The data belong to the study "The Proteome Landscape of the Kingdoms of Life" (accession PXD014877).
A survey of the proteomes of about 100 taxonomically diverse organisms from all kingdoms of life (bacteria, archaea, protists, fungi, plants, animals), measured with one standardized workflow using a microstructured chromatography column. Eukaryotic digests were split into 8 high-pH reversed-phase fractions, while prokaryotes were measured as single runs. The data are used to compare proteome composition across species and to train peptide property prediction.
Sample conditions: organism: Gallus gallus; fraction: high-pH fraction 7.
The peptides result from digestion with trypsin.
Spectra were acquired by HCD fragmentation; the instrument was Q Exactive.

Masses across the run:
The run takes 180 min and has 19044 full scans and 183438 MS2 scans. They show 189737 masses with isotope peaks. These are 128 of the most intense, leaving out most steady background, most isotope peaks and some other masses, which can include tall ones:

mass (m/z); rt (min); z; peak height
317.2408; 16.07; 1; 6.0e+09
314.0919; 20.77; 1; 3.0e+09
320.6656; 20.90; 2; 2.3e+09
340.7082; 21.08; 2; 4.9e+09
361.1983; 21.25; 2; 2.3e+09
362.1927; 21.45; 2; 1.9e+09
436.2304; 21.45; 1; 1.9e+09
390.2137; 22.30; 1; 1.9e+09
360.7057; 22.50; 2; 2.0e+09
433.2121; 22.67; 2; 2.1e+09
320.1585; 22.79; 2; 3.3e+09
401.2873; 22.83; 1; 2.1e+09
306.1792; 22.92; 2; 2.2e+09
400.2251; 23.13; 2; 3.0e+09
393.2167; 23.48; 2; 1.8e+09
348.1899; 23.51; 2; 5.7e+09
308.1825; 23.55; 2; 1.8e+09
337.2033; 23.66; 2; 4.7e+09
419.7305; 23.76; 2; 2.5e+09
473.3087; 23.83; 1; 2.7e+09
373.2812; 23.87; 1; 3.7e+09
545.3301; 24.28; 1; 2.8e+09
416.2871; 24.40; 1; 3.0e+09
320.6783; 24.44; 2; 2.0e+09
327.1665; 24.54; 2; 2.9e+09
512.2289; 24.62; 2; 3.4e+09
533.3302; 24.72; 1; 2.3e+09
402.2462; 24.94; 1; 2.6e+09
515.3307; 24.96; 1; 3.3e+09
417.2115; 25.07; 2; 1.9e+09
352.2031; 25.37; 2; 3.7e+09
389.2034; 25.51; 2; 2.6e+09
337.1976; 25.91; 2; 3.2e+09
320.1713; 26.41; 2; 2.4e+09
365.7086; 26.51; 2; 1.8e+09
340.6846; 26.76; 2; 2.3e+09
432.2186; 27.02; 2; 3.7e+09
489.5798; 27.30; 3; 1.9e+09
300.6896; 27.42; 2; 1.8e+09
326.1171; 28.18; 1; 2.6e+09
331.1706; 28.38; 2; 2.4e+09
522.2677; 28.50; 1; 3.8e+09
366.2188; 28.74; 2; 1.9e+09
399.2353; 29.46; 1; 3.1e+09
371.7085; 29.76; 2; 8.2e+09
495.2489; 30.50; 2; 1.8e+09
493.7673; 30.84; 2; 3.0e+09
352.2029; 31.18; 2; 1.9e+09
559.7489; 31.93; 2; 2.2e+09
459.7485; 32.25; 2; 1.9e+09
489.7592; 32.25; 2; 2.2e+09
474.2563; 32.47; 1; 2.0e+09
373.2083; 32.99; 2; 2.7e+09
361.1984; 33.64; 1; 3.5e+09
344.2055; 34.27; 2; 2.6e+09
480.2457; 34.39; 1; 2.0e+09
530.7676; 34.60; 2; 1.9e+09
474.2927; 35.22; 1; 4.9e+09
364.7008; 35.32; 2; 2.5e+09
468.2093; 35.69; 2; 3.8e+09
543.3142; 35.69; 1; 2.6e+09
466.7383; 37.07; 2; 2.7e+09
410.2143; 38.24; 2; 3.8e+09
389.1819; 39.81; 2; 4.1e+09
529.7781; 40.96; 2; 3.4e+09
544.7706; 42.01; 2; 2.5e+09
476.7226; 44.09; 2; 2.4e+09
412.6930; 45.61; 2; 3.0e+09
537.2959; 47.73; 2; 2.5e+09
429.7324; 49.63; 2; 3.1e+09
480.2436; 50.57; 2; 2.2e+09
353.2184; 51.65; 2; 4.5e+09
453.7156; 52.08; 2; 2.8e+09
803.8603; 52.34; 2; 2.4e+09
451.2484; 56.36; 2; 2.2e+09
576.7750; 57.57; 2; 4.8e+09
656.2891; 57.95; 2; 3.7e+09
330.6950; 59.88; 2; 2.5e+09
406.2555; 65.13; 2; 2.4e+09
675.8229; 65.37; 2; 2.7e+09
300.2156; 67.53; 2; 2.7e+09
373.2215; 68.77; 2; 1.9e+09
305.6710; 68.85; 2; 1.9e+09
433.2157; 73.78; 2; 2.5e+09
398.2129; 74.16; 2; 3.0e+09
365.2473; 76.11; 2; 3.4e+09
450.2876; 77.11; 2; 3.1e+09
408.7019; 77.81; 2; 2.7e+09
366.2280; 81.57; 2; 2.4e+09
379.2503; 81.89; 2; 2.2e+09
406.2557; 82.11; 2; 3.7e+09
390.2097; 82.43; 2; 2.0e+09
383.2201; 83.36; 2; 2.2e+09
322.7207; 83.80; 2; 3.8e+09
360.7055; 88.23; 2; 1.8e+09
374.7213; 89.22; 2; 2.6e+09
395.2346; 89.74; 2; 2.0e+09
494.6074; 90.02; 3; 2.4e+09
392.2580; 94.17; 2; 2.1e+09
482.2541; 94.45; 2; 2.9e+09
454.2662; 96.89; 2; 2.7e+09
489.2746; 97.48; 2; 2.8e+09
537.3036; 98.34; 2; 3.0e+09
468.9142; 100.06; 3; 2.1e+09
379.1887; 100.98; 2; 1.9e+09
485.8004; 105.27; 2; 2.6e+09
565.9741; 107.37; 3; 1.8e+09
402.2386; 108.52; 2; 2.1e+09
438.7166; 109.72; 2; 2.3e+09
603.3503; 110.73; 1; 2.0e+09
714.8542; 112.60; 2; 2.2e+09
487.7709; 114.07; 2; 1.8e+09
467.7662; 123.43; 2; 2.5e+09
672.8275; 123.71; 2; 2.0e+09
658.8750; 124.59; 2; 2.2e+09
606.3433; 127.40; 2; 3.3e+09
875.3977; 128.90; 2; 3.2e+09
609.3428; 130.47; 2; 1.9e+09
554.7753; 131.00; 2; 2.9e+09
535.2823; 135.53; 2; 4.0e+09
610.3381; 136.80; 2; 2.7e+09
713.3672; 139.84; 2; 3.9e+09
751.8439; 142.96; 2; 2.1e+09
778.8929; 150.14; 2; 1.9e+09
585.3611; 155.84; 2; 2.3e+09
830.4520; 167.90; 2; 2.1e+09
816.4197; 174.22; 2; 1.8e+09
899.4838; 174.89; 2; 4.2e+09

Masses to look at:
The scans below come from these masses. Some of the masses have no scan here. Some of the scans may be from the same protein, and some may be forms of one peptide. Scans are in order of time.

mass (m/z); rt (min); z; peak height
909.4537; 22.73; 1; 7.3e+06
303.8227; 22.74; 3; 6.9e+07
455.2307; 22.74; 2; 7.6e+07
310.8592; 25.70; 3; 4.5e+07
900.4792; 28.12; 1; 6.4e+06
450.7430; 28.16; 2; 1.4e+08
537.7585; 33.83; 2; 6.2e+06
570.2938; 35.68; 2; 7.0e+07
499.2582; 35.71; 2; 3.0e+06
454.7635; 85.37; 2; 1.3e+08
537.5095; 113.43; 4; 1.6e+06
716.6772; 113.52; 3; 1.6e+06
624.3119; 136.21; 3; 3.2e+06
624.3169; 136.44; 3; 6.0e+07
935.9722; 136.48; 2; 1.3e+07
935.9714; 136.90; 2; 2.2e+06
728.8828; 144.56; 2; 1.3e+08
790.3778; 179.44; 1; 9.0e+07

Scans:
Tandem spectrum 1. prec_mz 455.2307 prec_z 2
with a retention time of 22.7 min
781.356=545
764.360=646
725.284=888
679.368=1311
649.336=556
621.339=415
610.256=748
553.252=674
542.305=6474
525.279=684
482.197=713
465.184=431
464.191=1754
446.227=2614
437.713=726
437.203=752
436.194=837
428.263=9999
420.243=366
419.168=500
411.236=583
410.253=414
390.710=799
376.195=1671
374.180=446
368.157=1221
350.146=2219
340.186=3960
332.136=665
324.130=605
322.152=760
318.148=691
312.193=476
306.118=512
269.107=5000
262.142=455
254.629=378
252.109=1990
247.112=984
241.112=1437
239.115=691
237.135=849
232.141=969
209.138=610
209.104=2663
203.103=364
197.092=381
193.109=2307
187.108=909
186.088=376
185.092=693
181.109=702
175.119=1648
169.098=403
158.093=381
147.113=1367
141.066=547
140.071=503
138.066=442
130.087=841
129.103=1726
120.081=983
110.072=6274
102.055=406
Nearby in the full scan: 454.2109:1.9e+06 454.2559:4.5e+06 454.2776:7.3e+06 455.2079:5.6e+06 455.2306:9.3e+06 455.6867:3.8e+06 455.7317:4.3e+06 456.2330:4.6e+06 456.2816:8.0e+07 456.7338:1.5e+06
Possible sequences:
  ETHNPVGR (confident, 99%)
Peak assignments: y1 (175.119), y2 (232.141), y4 (428.263), y5 (542.305), y6 (679.368), y6^2 (340.186), y7^2 (390.710), b3 (368.157), b4 (482.197), y1-NH3 (158.093), y4-H2O (410.253), y4-NH3 (411.236), y5-NH3 (525.279), b3-H2O (350.146), b4-H2O (464.191), a1 (102.055), a2 (203.103), precursor-H2O^2 (446.227), internal TH (239.115), internal HN (252.109), imm H (110.072)

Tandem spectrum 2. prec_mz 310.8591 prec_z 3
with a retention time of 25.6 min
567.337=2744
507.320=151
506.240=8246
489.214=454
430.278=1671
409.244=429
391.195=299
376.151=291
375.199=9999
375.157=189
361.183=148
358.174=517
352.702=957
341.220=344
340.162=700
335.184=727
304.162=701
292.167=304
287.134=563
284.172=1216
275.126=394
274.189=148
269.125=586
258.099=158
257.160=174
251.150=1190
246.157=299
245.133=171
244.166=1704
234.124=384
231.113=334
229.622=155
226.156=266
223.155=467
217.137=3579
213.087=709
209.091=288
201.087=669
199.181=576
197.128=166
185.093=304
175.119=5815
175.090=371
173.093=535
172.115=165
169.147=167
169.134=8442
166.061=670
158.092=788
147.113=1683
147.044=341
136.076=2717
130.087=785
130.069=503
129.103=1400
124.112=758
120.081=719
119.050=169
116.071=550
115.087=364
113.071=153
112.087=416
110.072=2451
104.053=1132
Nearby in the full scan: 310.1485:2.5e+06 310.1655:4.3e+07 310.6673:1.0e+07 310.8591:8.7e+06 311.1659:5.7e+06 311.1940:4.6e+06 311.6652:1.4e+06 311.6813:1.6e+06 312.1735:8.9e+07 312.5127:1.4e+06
Possible sequences:
  LLHHGVVR (confident, 99%)
Peak assignments: y1 (175.119), y2 (274.189), y4 (430.278), y5 (567.337), y5^2 (284.172), y6^2 (352.702), y7^2 (409.244), b4^2 (251.150), y1-NH3 (158.092), y2-NH3 (257.160), a2 (199.181), imm H (110.072), imm R-NH3 (112.087)

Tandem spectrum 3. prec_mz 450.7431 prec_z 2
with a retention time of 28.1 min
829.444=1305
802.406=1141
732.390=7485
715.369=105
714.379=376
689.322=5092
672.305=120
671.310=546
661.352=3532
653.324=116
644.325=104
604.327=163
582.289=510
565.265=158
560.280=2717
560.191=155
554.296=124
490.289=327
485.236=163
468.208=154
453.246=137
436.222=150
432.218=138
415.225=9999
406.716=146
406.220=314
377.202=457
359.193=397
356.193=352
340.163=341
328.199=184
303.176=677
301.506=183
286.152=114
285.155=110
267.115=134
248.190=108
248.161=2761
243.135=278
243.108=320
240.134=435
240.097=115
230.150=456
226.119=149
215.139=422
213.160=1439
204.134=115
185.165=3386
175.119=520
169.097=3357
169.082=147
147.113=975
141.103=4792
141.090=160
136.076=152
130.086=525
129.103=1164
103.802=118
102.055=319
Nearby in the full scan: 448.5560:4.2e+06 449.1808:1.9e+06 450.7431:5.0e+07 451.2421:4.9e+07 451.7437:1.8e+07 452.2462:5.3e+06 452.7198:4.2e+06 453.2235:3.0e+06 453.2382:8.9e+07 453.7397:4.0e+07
Possible sequences:
  APAGNLETK (confident, 99%)
Peak assignments: y1 (147.113), y2 (248.161), y3 (377.202), y4 (490.289), y5 (604.327), y6 (661.352), y7 (732.390), y8 (829.444), y8^2 (415.225), b2 (169.097), b3 (240.134), b7 (653.324), y1-H2O (129.103), y1-NH3 (130.086), y2-H2O (230.150), y3-H2O (359.193), y6-NH3 (644.325), y7-H2O (714.379), y7-NH3 (715.369), y8-H2O^2 (406.220), y8-NH3^2 (406.716), a2 (141.103), internal LE-CO (215.139), internal PAG (226.119), internal AGN (243.108), internal LE (243.135), internal GNL (285.155), internal PAGN (340.163), internal AGNL (356.193), internal PAGNL (453.246), internal PAGNLE (582.289), imm E (102.055)

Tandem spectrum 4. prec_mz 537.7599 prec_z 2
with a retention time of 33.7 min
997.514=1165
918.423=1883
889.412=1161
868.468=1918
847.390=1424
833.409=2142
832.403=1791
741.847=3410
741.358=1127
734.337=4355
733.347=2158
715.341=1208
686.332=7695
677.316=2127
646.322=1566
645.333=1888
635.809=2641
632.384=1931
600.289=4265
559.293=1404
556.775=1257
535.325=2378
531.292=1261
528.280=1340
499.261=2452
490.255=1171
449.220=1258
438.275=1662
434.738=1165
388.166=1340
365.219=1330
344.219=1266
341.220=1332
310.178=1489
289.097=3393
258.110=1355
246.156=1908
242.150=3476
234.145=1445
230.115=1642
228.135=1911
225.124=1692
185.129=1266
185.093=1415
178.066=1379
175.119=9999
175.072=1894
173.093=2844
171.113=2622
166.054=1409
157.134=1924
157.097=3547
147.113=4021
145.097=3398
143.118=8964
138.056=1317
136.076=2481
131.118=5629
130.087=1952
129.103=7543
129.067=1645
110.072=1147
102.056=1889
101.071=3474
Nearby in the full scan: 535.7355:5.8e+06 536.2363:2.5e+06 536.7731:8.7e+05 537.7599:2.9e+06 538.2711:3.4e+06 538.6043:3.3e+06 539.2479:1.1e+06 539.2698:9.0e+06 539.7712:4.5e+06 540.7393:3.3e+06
Possible sequences:
  GVANSDAVDAR (confident, 99%)
Peak assignments: y1 (175.119), y2 (246.156), y5 (531.292), y6 (646.322), y7 (733.347), y8 (847.390), y9 (918.423), b2 (157.097), b3 (228.135), y7-H2O (715.341), a2 (129.103)

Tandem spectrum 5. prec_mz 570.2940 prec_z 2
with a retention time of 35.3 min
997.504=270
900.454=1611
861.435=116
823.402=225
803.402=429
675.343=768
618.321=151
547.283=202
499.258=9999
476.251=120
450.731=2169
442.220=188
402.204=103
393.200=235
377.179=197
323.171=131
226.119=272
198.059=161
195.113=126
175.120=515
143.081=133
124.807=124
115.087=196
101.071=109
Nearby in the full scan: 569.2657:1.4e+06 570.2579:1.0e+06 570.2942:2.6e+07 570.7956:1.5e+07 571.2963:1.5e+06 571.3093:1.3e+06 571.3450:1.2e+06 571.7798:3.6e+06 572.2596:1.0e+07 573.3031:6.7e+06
Possible sequences:
  AAPPQGAAVSDR (confident, 99%)
Peak assignments: y1 (175.120), y3 (377.179), y4 (476.251), y5 (547.283), y6 (618.321), y7 (675.343), y8 (803.402), y8^2 (402.204), y9 (900.454), y9^2 (450.731), y10 (997.504), y10^2 (499.258), b2 (143.081), y8-H2O^2 (393.200), y9-NH3^2 (442.220), a2 (115.087), internal PP (195.113), internal PQ (226.119), internal PPQ (323.171), imm Q (101.071)

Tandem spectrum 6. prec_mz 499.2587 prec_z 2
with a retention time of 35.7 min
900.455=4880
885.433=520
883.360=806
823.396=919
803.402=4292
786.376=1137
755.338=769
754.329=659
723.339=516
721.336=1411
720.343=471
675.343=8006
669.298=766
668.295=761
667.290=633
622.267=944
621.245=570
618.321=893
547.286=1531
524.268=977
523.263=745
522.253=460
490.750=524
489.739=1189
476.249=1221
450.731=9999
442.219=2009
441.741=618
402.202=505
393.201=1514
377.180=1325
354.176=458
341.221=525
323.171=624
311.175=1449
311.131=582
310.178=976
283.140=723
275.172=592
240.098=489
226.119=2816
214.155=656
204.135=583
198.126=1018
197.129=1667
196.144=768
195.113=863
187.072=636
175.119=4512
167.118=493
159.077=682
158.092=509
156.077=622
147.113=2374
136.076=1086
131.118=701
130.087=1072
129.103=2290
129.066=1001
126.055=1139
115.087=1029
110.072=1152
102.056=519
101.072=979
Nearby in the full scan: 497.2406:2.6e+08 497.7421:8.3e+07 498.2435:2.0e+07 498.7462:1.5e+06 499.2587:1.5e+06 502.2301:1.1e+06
Compared with scan 5, the neutral mass is about 142.07 Da lighter. The peaks in common include that scan's y4, y5, y6, y7, y8, y8^2, y9 and y9^2.
Possible sequences:
  PPQGAAVSDR (confident, 99%)
Peak assignments: y1 (175.119), y3 (377.180), y4 (476.249), y5 (547.286), y6 (618.321), y7 (675.343), y8 (803.402), y8^2 (402.202), y9 (900.455), y9^2 (450.731), b2 (195.113), b3 (323.171), b9 (823.396), y1-NH3 (158.092), y8-NH3 (786.376), y8-H2O^2 (393.201), y9-NH3^2 (442.219), a2 (167.118), internal GA (129.066), internal PQ-CO (198.126), internal PQ (226.119), internal PQG (283.140), internal PQGA (354.176), imm Q (101.072)

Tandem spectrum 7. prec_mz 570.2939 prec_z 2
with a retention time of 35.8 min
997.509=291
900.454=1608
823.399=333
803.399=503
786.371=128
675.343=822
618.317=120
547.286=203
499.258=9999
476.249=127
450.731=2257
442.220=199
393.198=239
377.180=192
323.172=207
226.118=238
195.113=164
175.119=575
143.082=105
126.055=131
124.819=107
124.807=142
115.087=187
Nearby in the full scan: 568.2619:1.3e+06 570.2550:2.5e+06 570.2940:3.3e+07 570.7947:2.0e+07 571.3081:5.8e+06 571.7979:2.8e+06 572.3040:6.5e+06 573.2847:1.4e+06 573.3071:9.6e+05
The same precursor as scan 5. Recurring here: scan 5's y5, y6, y7, y8, y9, y9^2, y10 and y10^2.
Possible sequences:
  AAPPQGAAVSDR (confident, 99%)
Peak assignments: y1 (175.119), y3 (377.180), y4 (476.249), y5 (547.286), y6 (618.317), y7 (675.343), y8 (803.399), y9 (900.454), y9^2 (450.731), y10 (997.509), y10^2 (499.258), b2 (143.082), y8-NH3 (786.371), y8-H2O^2 (393.198), y9-NH3^2 (442.220), a2 (115.087), internal PP (195.113), internal PQ (226.118), internal PPQ (323.172)

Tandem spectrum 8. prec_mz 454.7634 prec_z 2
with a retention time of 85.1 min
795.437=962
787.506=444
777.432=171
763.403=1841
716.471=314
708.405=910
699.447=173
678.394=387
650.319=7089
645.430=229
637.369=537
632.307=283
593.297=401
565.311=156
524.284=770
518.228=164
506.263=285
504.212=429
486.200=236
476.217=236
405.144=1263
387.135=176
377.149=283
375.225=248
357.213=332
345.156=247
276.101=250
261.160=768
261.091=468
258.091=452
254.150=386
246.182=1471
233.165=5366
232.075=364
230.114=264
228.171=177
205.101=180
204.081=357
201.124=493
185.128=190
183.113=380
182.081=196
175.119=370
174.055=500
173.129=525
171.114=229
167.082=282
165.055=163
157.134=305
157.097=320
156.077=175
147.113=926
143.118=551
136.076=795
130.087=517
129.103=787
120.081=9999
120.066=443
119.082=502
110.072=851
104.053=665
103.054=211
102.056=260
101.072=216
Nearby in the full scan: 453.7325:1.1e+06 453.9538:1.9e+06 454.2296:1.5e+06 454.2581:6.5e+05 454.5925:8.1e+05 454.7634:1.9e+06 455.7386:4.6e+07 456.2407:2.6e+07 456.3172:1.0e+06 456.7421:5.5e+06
Possible sequences:
  LSALSVYR (probable, 90%)
Peak assignments: y1 (175.119), y4 (524.284), y5 (637.369), y6 (708.405), y7 (795.437), b2 (201.124), y7-H2O (777.432), b2-H2O (183.113), b3-H2O (254.150), a2 (173.129), imm Y (136.076)

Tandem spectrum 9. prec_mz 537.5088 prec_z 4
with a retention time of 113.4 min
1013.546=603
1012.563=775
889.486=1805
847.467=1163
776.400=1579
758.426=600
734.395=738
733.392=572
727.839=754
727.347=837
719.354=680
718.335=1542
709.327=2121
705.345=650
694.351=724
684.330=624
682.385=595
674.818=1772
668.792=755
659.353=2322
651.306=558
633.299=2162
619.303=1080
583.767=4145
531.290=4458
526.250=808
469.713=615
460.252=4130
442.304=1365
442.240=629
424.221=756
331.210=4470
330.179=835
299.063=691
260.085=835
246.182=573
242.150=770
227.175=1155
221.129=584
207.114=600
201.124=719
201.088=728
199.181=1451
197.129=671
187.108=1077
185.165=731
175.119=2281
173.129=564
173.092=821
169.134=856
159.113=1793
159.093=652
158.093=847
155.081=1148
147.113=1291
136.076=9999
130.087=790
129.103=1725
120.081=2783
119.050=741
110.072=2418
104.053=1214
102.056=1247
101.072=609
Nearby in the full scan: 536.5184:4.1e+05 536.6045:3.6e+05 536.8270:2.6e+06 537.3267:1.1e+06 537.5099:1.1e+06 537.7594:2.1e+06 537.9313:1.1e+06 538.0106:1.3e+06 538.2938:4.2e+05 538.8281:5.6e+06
Possible sequences:
  SGDVHFGTHLDVTSYAEGVR (confident, 99%)
Peak assignments: y1 (175.119), y3 (331.210), y4 (460.252), y5 (531.290), y6 (694.351), b3 (260.085), b9^2 (469.713), b10^2 (526.250), b11^2 (583.767), b12^2 (633.299), b14^2 (727.347), y1-NH3 (158.093), y4-H2O (442.240), b13-H2O^2 (674.818), b14-H2O^2 (718.335), internal AE-CO (173.092), internal VT-CO (173.129), internal AE (201.088), internal VT (201.124), imm E (102.056), imm H (110.072), imm F (120.081), imm Y (136.076)

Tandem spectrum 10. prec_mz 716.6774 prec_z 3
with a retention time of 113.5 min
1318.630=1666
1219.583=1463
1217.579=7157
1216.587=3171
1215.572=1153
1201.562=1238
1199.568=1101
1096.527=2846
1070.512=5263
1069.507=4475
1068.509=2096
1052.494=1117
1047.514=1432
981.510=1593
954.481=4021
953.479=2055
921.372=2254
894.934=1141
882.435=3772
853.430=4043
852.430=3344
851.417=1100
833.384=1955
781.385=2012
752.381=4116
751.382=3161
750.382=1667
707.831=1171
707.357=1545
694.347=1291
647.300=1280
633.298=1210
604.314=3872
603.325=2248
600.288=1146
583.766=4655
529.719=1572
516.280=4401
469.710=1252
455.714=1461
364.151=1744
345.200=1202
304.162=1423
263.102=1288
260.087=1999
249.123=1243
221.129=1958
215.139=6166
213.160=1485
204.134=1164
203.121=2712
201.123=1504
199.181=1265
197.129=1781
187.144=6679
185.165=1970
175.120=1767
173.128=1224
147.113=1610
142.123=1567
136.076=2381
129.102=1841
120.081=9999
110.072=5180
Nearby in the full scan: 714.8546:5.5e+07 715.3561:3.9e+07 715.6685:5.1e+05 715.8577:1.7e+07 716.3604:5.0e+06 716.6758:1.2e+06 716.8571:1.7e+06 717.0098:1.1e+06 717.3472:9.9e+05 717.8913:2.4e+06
Possible sequences:
  SGDVHFGTHLDVTSYAEGVR at M+1 (probable, 90%)
Peak assignments: y1 (175.120), y6 (694.347), y7 (781.385), y8 (882.435), y9 (981.510), y10 (1096.527), y16^2 (894.934), b3 (260.087), b9^2 (469.710), b11^2 (583.766), b12^2 (633.298), internal YAE (364.151), imm H (110.072), imm F (120.081), imm Y (136.076)

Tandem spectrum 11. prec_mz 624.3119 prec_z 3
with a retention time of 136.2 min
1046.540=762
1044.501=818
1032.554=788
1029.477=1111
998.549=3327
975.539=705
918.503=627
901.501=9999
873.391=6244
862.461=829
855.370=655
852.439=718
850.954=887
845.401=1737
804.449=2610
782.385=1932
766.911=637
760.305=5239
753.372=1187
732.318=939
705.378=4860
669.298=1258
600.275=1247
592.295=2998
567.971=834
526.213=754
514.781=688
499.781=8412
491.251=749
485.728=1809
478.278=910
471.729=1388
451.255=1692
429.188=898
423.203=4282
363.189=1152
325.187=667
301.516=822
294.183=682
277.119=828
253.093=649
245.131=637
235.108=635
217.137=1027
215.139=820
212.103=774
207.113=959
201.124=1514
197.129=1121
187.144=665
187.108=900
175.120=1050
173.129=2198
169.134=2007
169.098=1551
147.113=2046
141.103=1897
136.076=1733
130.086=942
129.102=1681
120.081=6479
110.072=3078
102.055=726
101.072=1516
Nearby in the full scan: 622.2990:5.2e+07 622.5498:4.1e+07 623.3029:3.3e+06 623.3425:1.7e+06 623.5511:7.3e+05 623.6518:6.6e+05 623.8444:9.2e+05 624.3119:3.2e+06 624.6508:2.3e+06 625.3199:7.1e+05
Possible sequences:
  SFLHDC[Carbamidomethyl]LPPVLTQSEK (probable, 90%)
Peak assignments: y1 (147.113), y3 (363.189), y4 (491.251), y5 (592.295), y6 (705.378), y7 (804.449), y8 (901.501), y8^2 (451.255), y9 (998.549), y9^2 (499.781), b2 (235.108), b5 (600.275), b6 (760.305), b7 (873.391), b8^2 (485.728), y1-H2O (129.102), y1-NH3 (130.086), y13-H2O^2 (753.372), a2 (207.113), a6 (732.318), a7 (845.401), internal PV-CO (169.134), internal LT-CO (187.144), internal PV (197.129), internal LT (215.139), internal HD (253.093), internal PPV (294.183), internal LHDC[Carbamidomethyl] (526.213), imm Q (101.072), imm E (102.055), imm H (110.072), imm F (120.081)

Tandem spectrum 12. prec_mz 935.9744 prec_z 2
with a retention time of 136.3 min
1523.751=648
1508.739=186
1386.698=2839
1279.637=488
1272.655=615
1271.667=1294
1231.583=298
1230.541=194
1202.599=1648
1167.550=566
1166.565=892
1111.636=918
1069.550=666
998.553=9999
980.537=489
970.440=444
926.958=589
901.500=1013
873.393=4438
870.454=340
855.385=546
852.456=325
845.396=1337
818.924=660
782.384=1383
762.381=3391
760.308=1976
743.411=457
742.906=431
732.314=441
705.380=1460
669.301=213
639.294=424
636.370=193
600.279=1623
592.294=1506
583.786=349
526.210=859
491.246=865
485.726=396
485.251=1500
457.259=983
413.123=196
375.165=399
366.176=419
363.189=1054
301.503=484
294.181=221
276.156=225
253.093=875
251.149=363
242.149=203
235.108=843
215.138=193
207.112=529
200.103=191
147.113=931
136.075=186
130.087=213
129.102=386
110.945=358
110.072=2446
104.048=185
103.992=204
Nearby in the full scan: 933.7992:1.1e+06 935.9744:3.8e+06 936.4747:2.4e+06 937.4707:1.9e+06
Same neutral mass as scan 11, at another charge and at about the same time. Recurring here: scan 11's b8^2, y1, y3, y4, y5, y6, y8 and y9.
Possible sequences:
  SFLHDC[Carbamidomethyl]LPPVLTQSEK (confident, 99%)
Peak assignments: y1 (147.113), y2 (276.156), y3 (363.189), y4 (491.246), y5 (592.294), y6 (705.380), y8 (901.500), y9 (998.553), y10 (1111.636), y11 (1271.667), y12 (1386.698), y13 (1523.751), y13^2 (762.381), y14^2 (818.924), b2 (235.108), b4 (485.251), b5 (600.279), b6 (760.308), b7 (873.393), b8 (970.440), b8^2 (485.726), b10 (1166.565), b10^2 (583.786), y1-H2O (129.102), y1-NH3 (130.087), y9-H2O (980.537), b7-H2O (855.385), a2 (207.112), a4 (457.259), a6 (732.314), a7 (845.396), internal LT (215.138), internal LH (251.149), internal HD (253.093), internal PPV (294.181), internal LHD (366.176), internal HDC[Carbamidomethyl] (413.123), internal LHDC[Carbamidomethyl] (526.210), internal PPVLTQ (636.370), imm H (110.072)

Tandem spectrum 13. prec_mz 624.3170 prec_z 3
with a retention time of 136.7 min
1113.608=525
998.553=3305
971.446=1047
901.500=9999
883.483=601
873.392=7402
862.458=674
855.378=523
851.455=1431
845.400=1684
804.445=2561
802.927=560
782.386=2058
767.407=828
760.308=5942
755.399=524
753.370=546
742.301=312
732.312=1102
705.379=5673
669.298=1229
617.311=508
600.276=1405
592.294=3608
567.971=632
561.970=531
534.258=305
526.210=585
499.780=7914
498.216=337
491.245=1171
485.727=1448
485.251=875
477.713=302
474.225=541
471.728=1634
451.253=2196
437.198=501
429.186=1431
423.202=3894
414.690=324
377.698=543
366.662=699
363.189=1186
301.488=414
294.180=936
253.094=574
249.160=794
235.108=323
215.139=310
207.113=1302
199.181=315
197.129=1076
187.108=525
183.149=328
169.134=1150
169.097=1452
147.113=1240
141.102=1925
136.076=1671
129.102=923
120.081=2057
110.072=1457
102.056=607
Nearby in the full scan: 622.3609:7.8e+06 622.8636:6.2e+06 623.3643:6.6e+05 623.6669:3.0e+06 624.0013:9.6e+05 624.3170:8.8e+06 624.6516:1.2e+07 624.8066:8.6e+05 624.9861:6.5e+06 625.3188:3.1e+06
The same neutral mass as scan 12, in a different charge state and at about the same time. Shared peaks include scan 12's b8^2, y1, y3, y4, y5, y6, y8 and y9.
Possible sequences:
  SFLHDC[Carbamidomethyl]LPPVLTQSEK (confident, 99%)
Peak assignments: y1 (147.113), y3 (363.189), y4 (491.245), y5 (592.294), y6 (705.379), y7 (804.445), y8 (901.500), y8^2 (451.253), y9 (998.553), y9^2 (499.780), b2 (235.108), b4 (485.251), b5 (600.276), b6 (760.308), b7 (873.392), b7^2 (437.198), b8^2 (485.727), b9^2 (534.258), y1-H2O (129.102), y8-H2O (883.483), y13-H2O^2 (753.370), b6-H2O (742.301), b7-H2O (855.378), a2 (207.113), a6 (732.312), a7 (845.400), internal PV-CO (169.134), internal PV (197.129), internal LT (215.139), internal HD (253.094), internal PPV (294.180), internal LHDC[Carbamidomethyl] (526.210), imm E (102.056), imm H (110.072), imm F (120.081)

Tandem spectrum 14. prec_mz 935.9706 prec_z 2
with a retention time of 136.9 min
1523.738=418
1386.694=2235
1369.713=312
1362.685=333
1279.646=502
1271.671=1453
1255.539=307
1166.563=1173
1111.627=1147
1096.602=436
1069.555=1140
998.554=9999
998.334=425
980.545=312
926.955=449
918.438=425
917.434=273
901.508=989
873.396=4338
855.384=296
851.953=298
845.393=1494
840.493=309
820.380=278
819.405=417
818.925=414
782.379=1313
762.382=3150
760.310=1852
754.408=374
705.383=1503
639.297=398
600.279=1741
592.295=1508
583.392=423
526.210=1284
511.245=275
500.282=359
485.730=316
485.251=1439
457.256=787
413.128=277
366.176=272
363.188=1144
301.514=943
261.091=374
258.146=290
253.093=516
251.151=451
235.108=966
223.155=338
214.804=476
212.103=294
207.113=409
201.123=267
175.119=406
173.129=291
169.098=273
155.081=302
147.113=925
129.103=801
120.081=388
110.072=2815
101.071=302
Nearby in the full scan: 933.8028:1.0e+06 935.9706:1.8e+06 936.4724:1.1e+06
Same neutral mass as scan 13, in a different charge state and at about the same time. The peaks in common include that scan's b7, b8^2, y1, y3, y5, y6, y8 and y9.
Possible sequences:
  SFLHDC[Carbamidomethyl]LPPVLTQSEK (confident, 99%)
Peak assignments: y1 (147.113), y3 (363.188), y5 (592.295), y6 (705.383), y8 (901.508), y9 (998.554), y10 (1111.627), y11 (1271.671), y12 (1386.694), y13 (1523.738), y13^2 (762.382), y14^2 (818.925), b2 (235.108), b4 (485.251), b5 (600.279), b6 (760.310), b7 (873.396), b8^2 (485.730), b10 (1166.563), b11 (1279.646), y1-H2O (129.103), y2-H2O (258.146), y9-H2O (980.545), b7-H2O (855.384), b12-H2O (1362.685), a2 (207.113), a4 (457.256), internal LH-CO (223.155), internal LH (251.151), internal HD (253.093), internal LHD (366.176), internal HDC[Carbamidomethyl] (413.128), internal LHDC[Carbamidomethyl] (526.210), imm Q (101.071), imm H (110.072), imm F (120.081)

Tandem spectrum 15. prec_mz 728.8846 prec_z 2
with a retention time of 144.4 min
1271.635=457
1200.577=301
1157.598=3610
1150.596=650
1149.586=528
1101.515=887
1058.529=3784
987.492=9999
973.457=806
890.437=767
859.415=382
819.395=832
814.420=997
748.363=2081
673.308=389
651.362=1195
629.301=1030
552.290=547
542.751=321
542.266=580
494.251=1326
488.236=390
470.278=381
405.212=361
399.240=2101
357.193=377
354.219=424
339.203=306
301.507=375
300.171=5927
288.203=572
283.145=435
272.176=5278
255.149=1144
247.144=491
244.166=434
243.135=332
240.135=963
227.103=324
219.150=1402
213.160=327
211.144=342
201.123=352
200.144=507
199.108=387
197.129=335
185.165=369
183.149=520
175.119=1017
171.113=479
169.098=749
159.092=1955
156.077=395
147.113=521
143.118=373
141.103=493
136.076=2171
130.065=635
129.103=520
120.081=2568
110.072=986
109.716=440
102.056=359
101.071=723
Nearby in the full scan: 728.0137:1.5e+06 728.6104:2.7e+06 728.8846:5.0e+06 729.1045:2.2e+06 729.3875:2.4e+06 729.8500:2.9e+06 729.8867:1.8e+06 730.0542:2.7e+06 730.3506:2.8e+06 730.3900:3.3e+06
Possible sequences:
  WLVAPAAPEEFAR (confident, 99%)
Peak assignments: y1 (175.119), y6 (748.363), y7 (819.395), y8 (890.437), y9 (987.492), y9^2 (494.251), y10 (1058.529), y11 (1157.598), b2 (300.171), b3 (399.240), b4 (470.278), a2 (272.176), internal AP-CO (141.103), internal VA-CO (143.118), internal AP (169.098), internal VA (171.113), internal LV-CO (185.165), internal PE-CO (199.108), internal LV (213.160), internal PE (227.103), internal APA (240.135), internal VAPA (339.203), imm E (102.056), imm F (120.081), imm W (159.092)

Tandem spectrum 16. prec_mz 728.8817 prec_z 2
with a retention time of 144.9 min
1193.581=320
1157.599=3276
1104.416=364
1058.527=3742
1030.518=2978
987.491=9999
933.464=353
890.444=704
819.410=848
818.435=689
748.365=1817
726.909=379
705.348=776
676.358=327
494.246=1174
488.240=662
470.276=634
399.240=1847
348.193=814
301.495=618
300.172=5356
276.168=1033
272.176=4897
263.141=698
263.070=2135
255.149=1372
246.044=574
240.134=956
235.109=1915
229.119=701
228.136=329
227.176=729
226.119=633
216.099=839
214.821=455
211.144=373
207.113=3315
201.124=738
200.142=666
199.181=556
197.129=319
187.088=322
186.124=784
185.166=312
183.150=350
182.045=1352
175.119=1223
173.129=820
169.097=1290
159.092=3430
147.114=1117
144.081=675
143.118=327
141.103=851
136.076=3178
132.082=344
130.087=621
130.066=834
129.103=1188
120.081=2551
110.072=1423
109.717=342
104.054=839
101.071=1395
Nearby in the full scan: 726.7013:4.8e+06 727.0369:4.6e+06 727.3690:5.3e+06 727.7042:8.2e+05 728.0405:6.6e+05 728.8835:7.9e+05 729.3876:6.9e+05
Same precursor as scan 15. The peaks in common include scan 15's b4, y1, y6, y8, y9, y9^2, y10 and y11.
Possible sequences:
  WLVAPAAPEEFAR (confident, 99%)
Peak assignments: y1 (175.119), y6 (748.365), y8 (890.444), y9 (987.491), y9^2 (494.246), y10 (1058.527), y11 (1157.599), b2 (300.172), b3 (399.240), b4 (470.276), a2 (272.176), internal AP-CO (141.103), internal AP (169.097), internal APA (240.134), imm F (120.081), imm W (159.092)

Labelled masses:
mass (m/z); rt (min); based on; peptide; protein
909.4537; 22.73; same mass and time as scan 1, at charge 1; ETHNPVGR; RIOX1
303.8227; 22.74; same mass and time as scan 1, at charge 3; ETHNPVGR; RIOX1
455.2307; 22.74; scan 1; ETHNPVGR; RIOX1
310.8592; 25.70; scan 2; LLHHGVVR; RIOX1
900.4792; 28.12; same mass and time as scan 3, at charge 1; APAGNLETK; RIOX1
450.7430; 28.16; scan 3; APAGNLETK; RIOX1
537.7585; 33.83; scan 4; GVANSDAVDAR; RIOX1
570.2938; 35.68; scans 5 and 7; AAPPQGAAVSDR; RIOX1
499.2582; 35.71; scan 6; PPQGAAVSDR; RIOX1
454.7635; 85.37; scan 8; LSALSVYR; RIOX1
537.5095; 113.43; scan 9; SGDVHFGTHLDVTSYAEGVR; RIOX1
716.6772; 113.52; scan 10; SGDVHFGTHLDVTSYAEGVR at M+1; RIOX1
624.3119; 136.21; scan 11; SFLHDC[Carbamidomethyl]LPPVLTQSEK; RIOX1
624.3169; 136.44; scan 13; SFLHDC[Carbamidomethyl]LPPVLTQSEK; RIOX1
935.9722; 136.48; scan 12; SFLHDC[Carbamidomethyl]LPPVLTQSEK; RIOX1
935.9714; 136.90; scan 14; SFLHDC[Carbamidomethyl]LPPVLTQSEK; RIOX1
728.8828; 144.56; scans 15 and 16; WLVAPAAPEEFAR; RIOX1
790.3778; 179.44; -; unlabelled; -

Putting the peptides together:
- Scans 1, 2, 3, 4, 5, 6, 7, 8, 9, 10, 11, 12, 13, 14, 15 and 16: 10 peptides of Ribosomal oxygenase 1 (RIOX1, Q5ZMM1). These scans cover residues 15-22, 63-74, 99-107, 168-180, 213-240, 423-433, 464-479 and 510-517 of its 601 residues.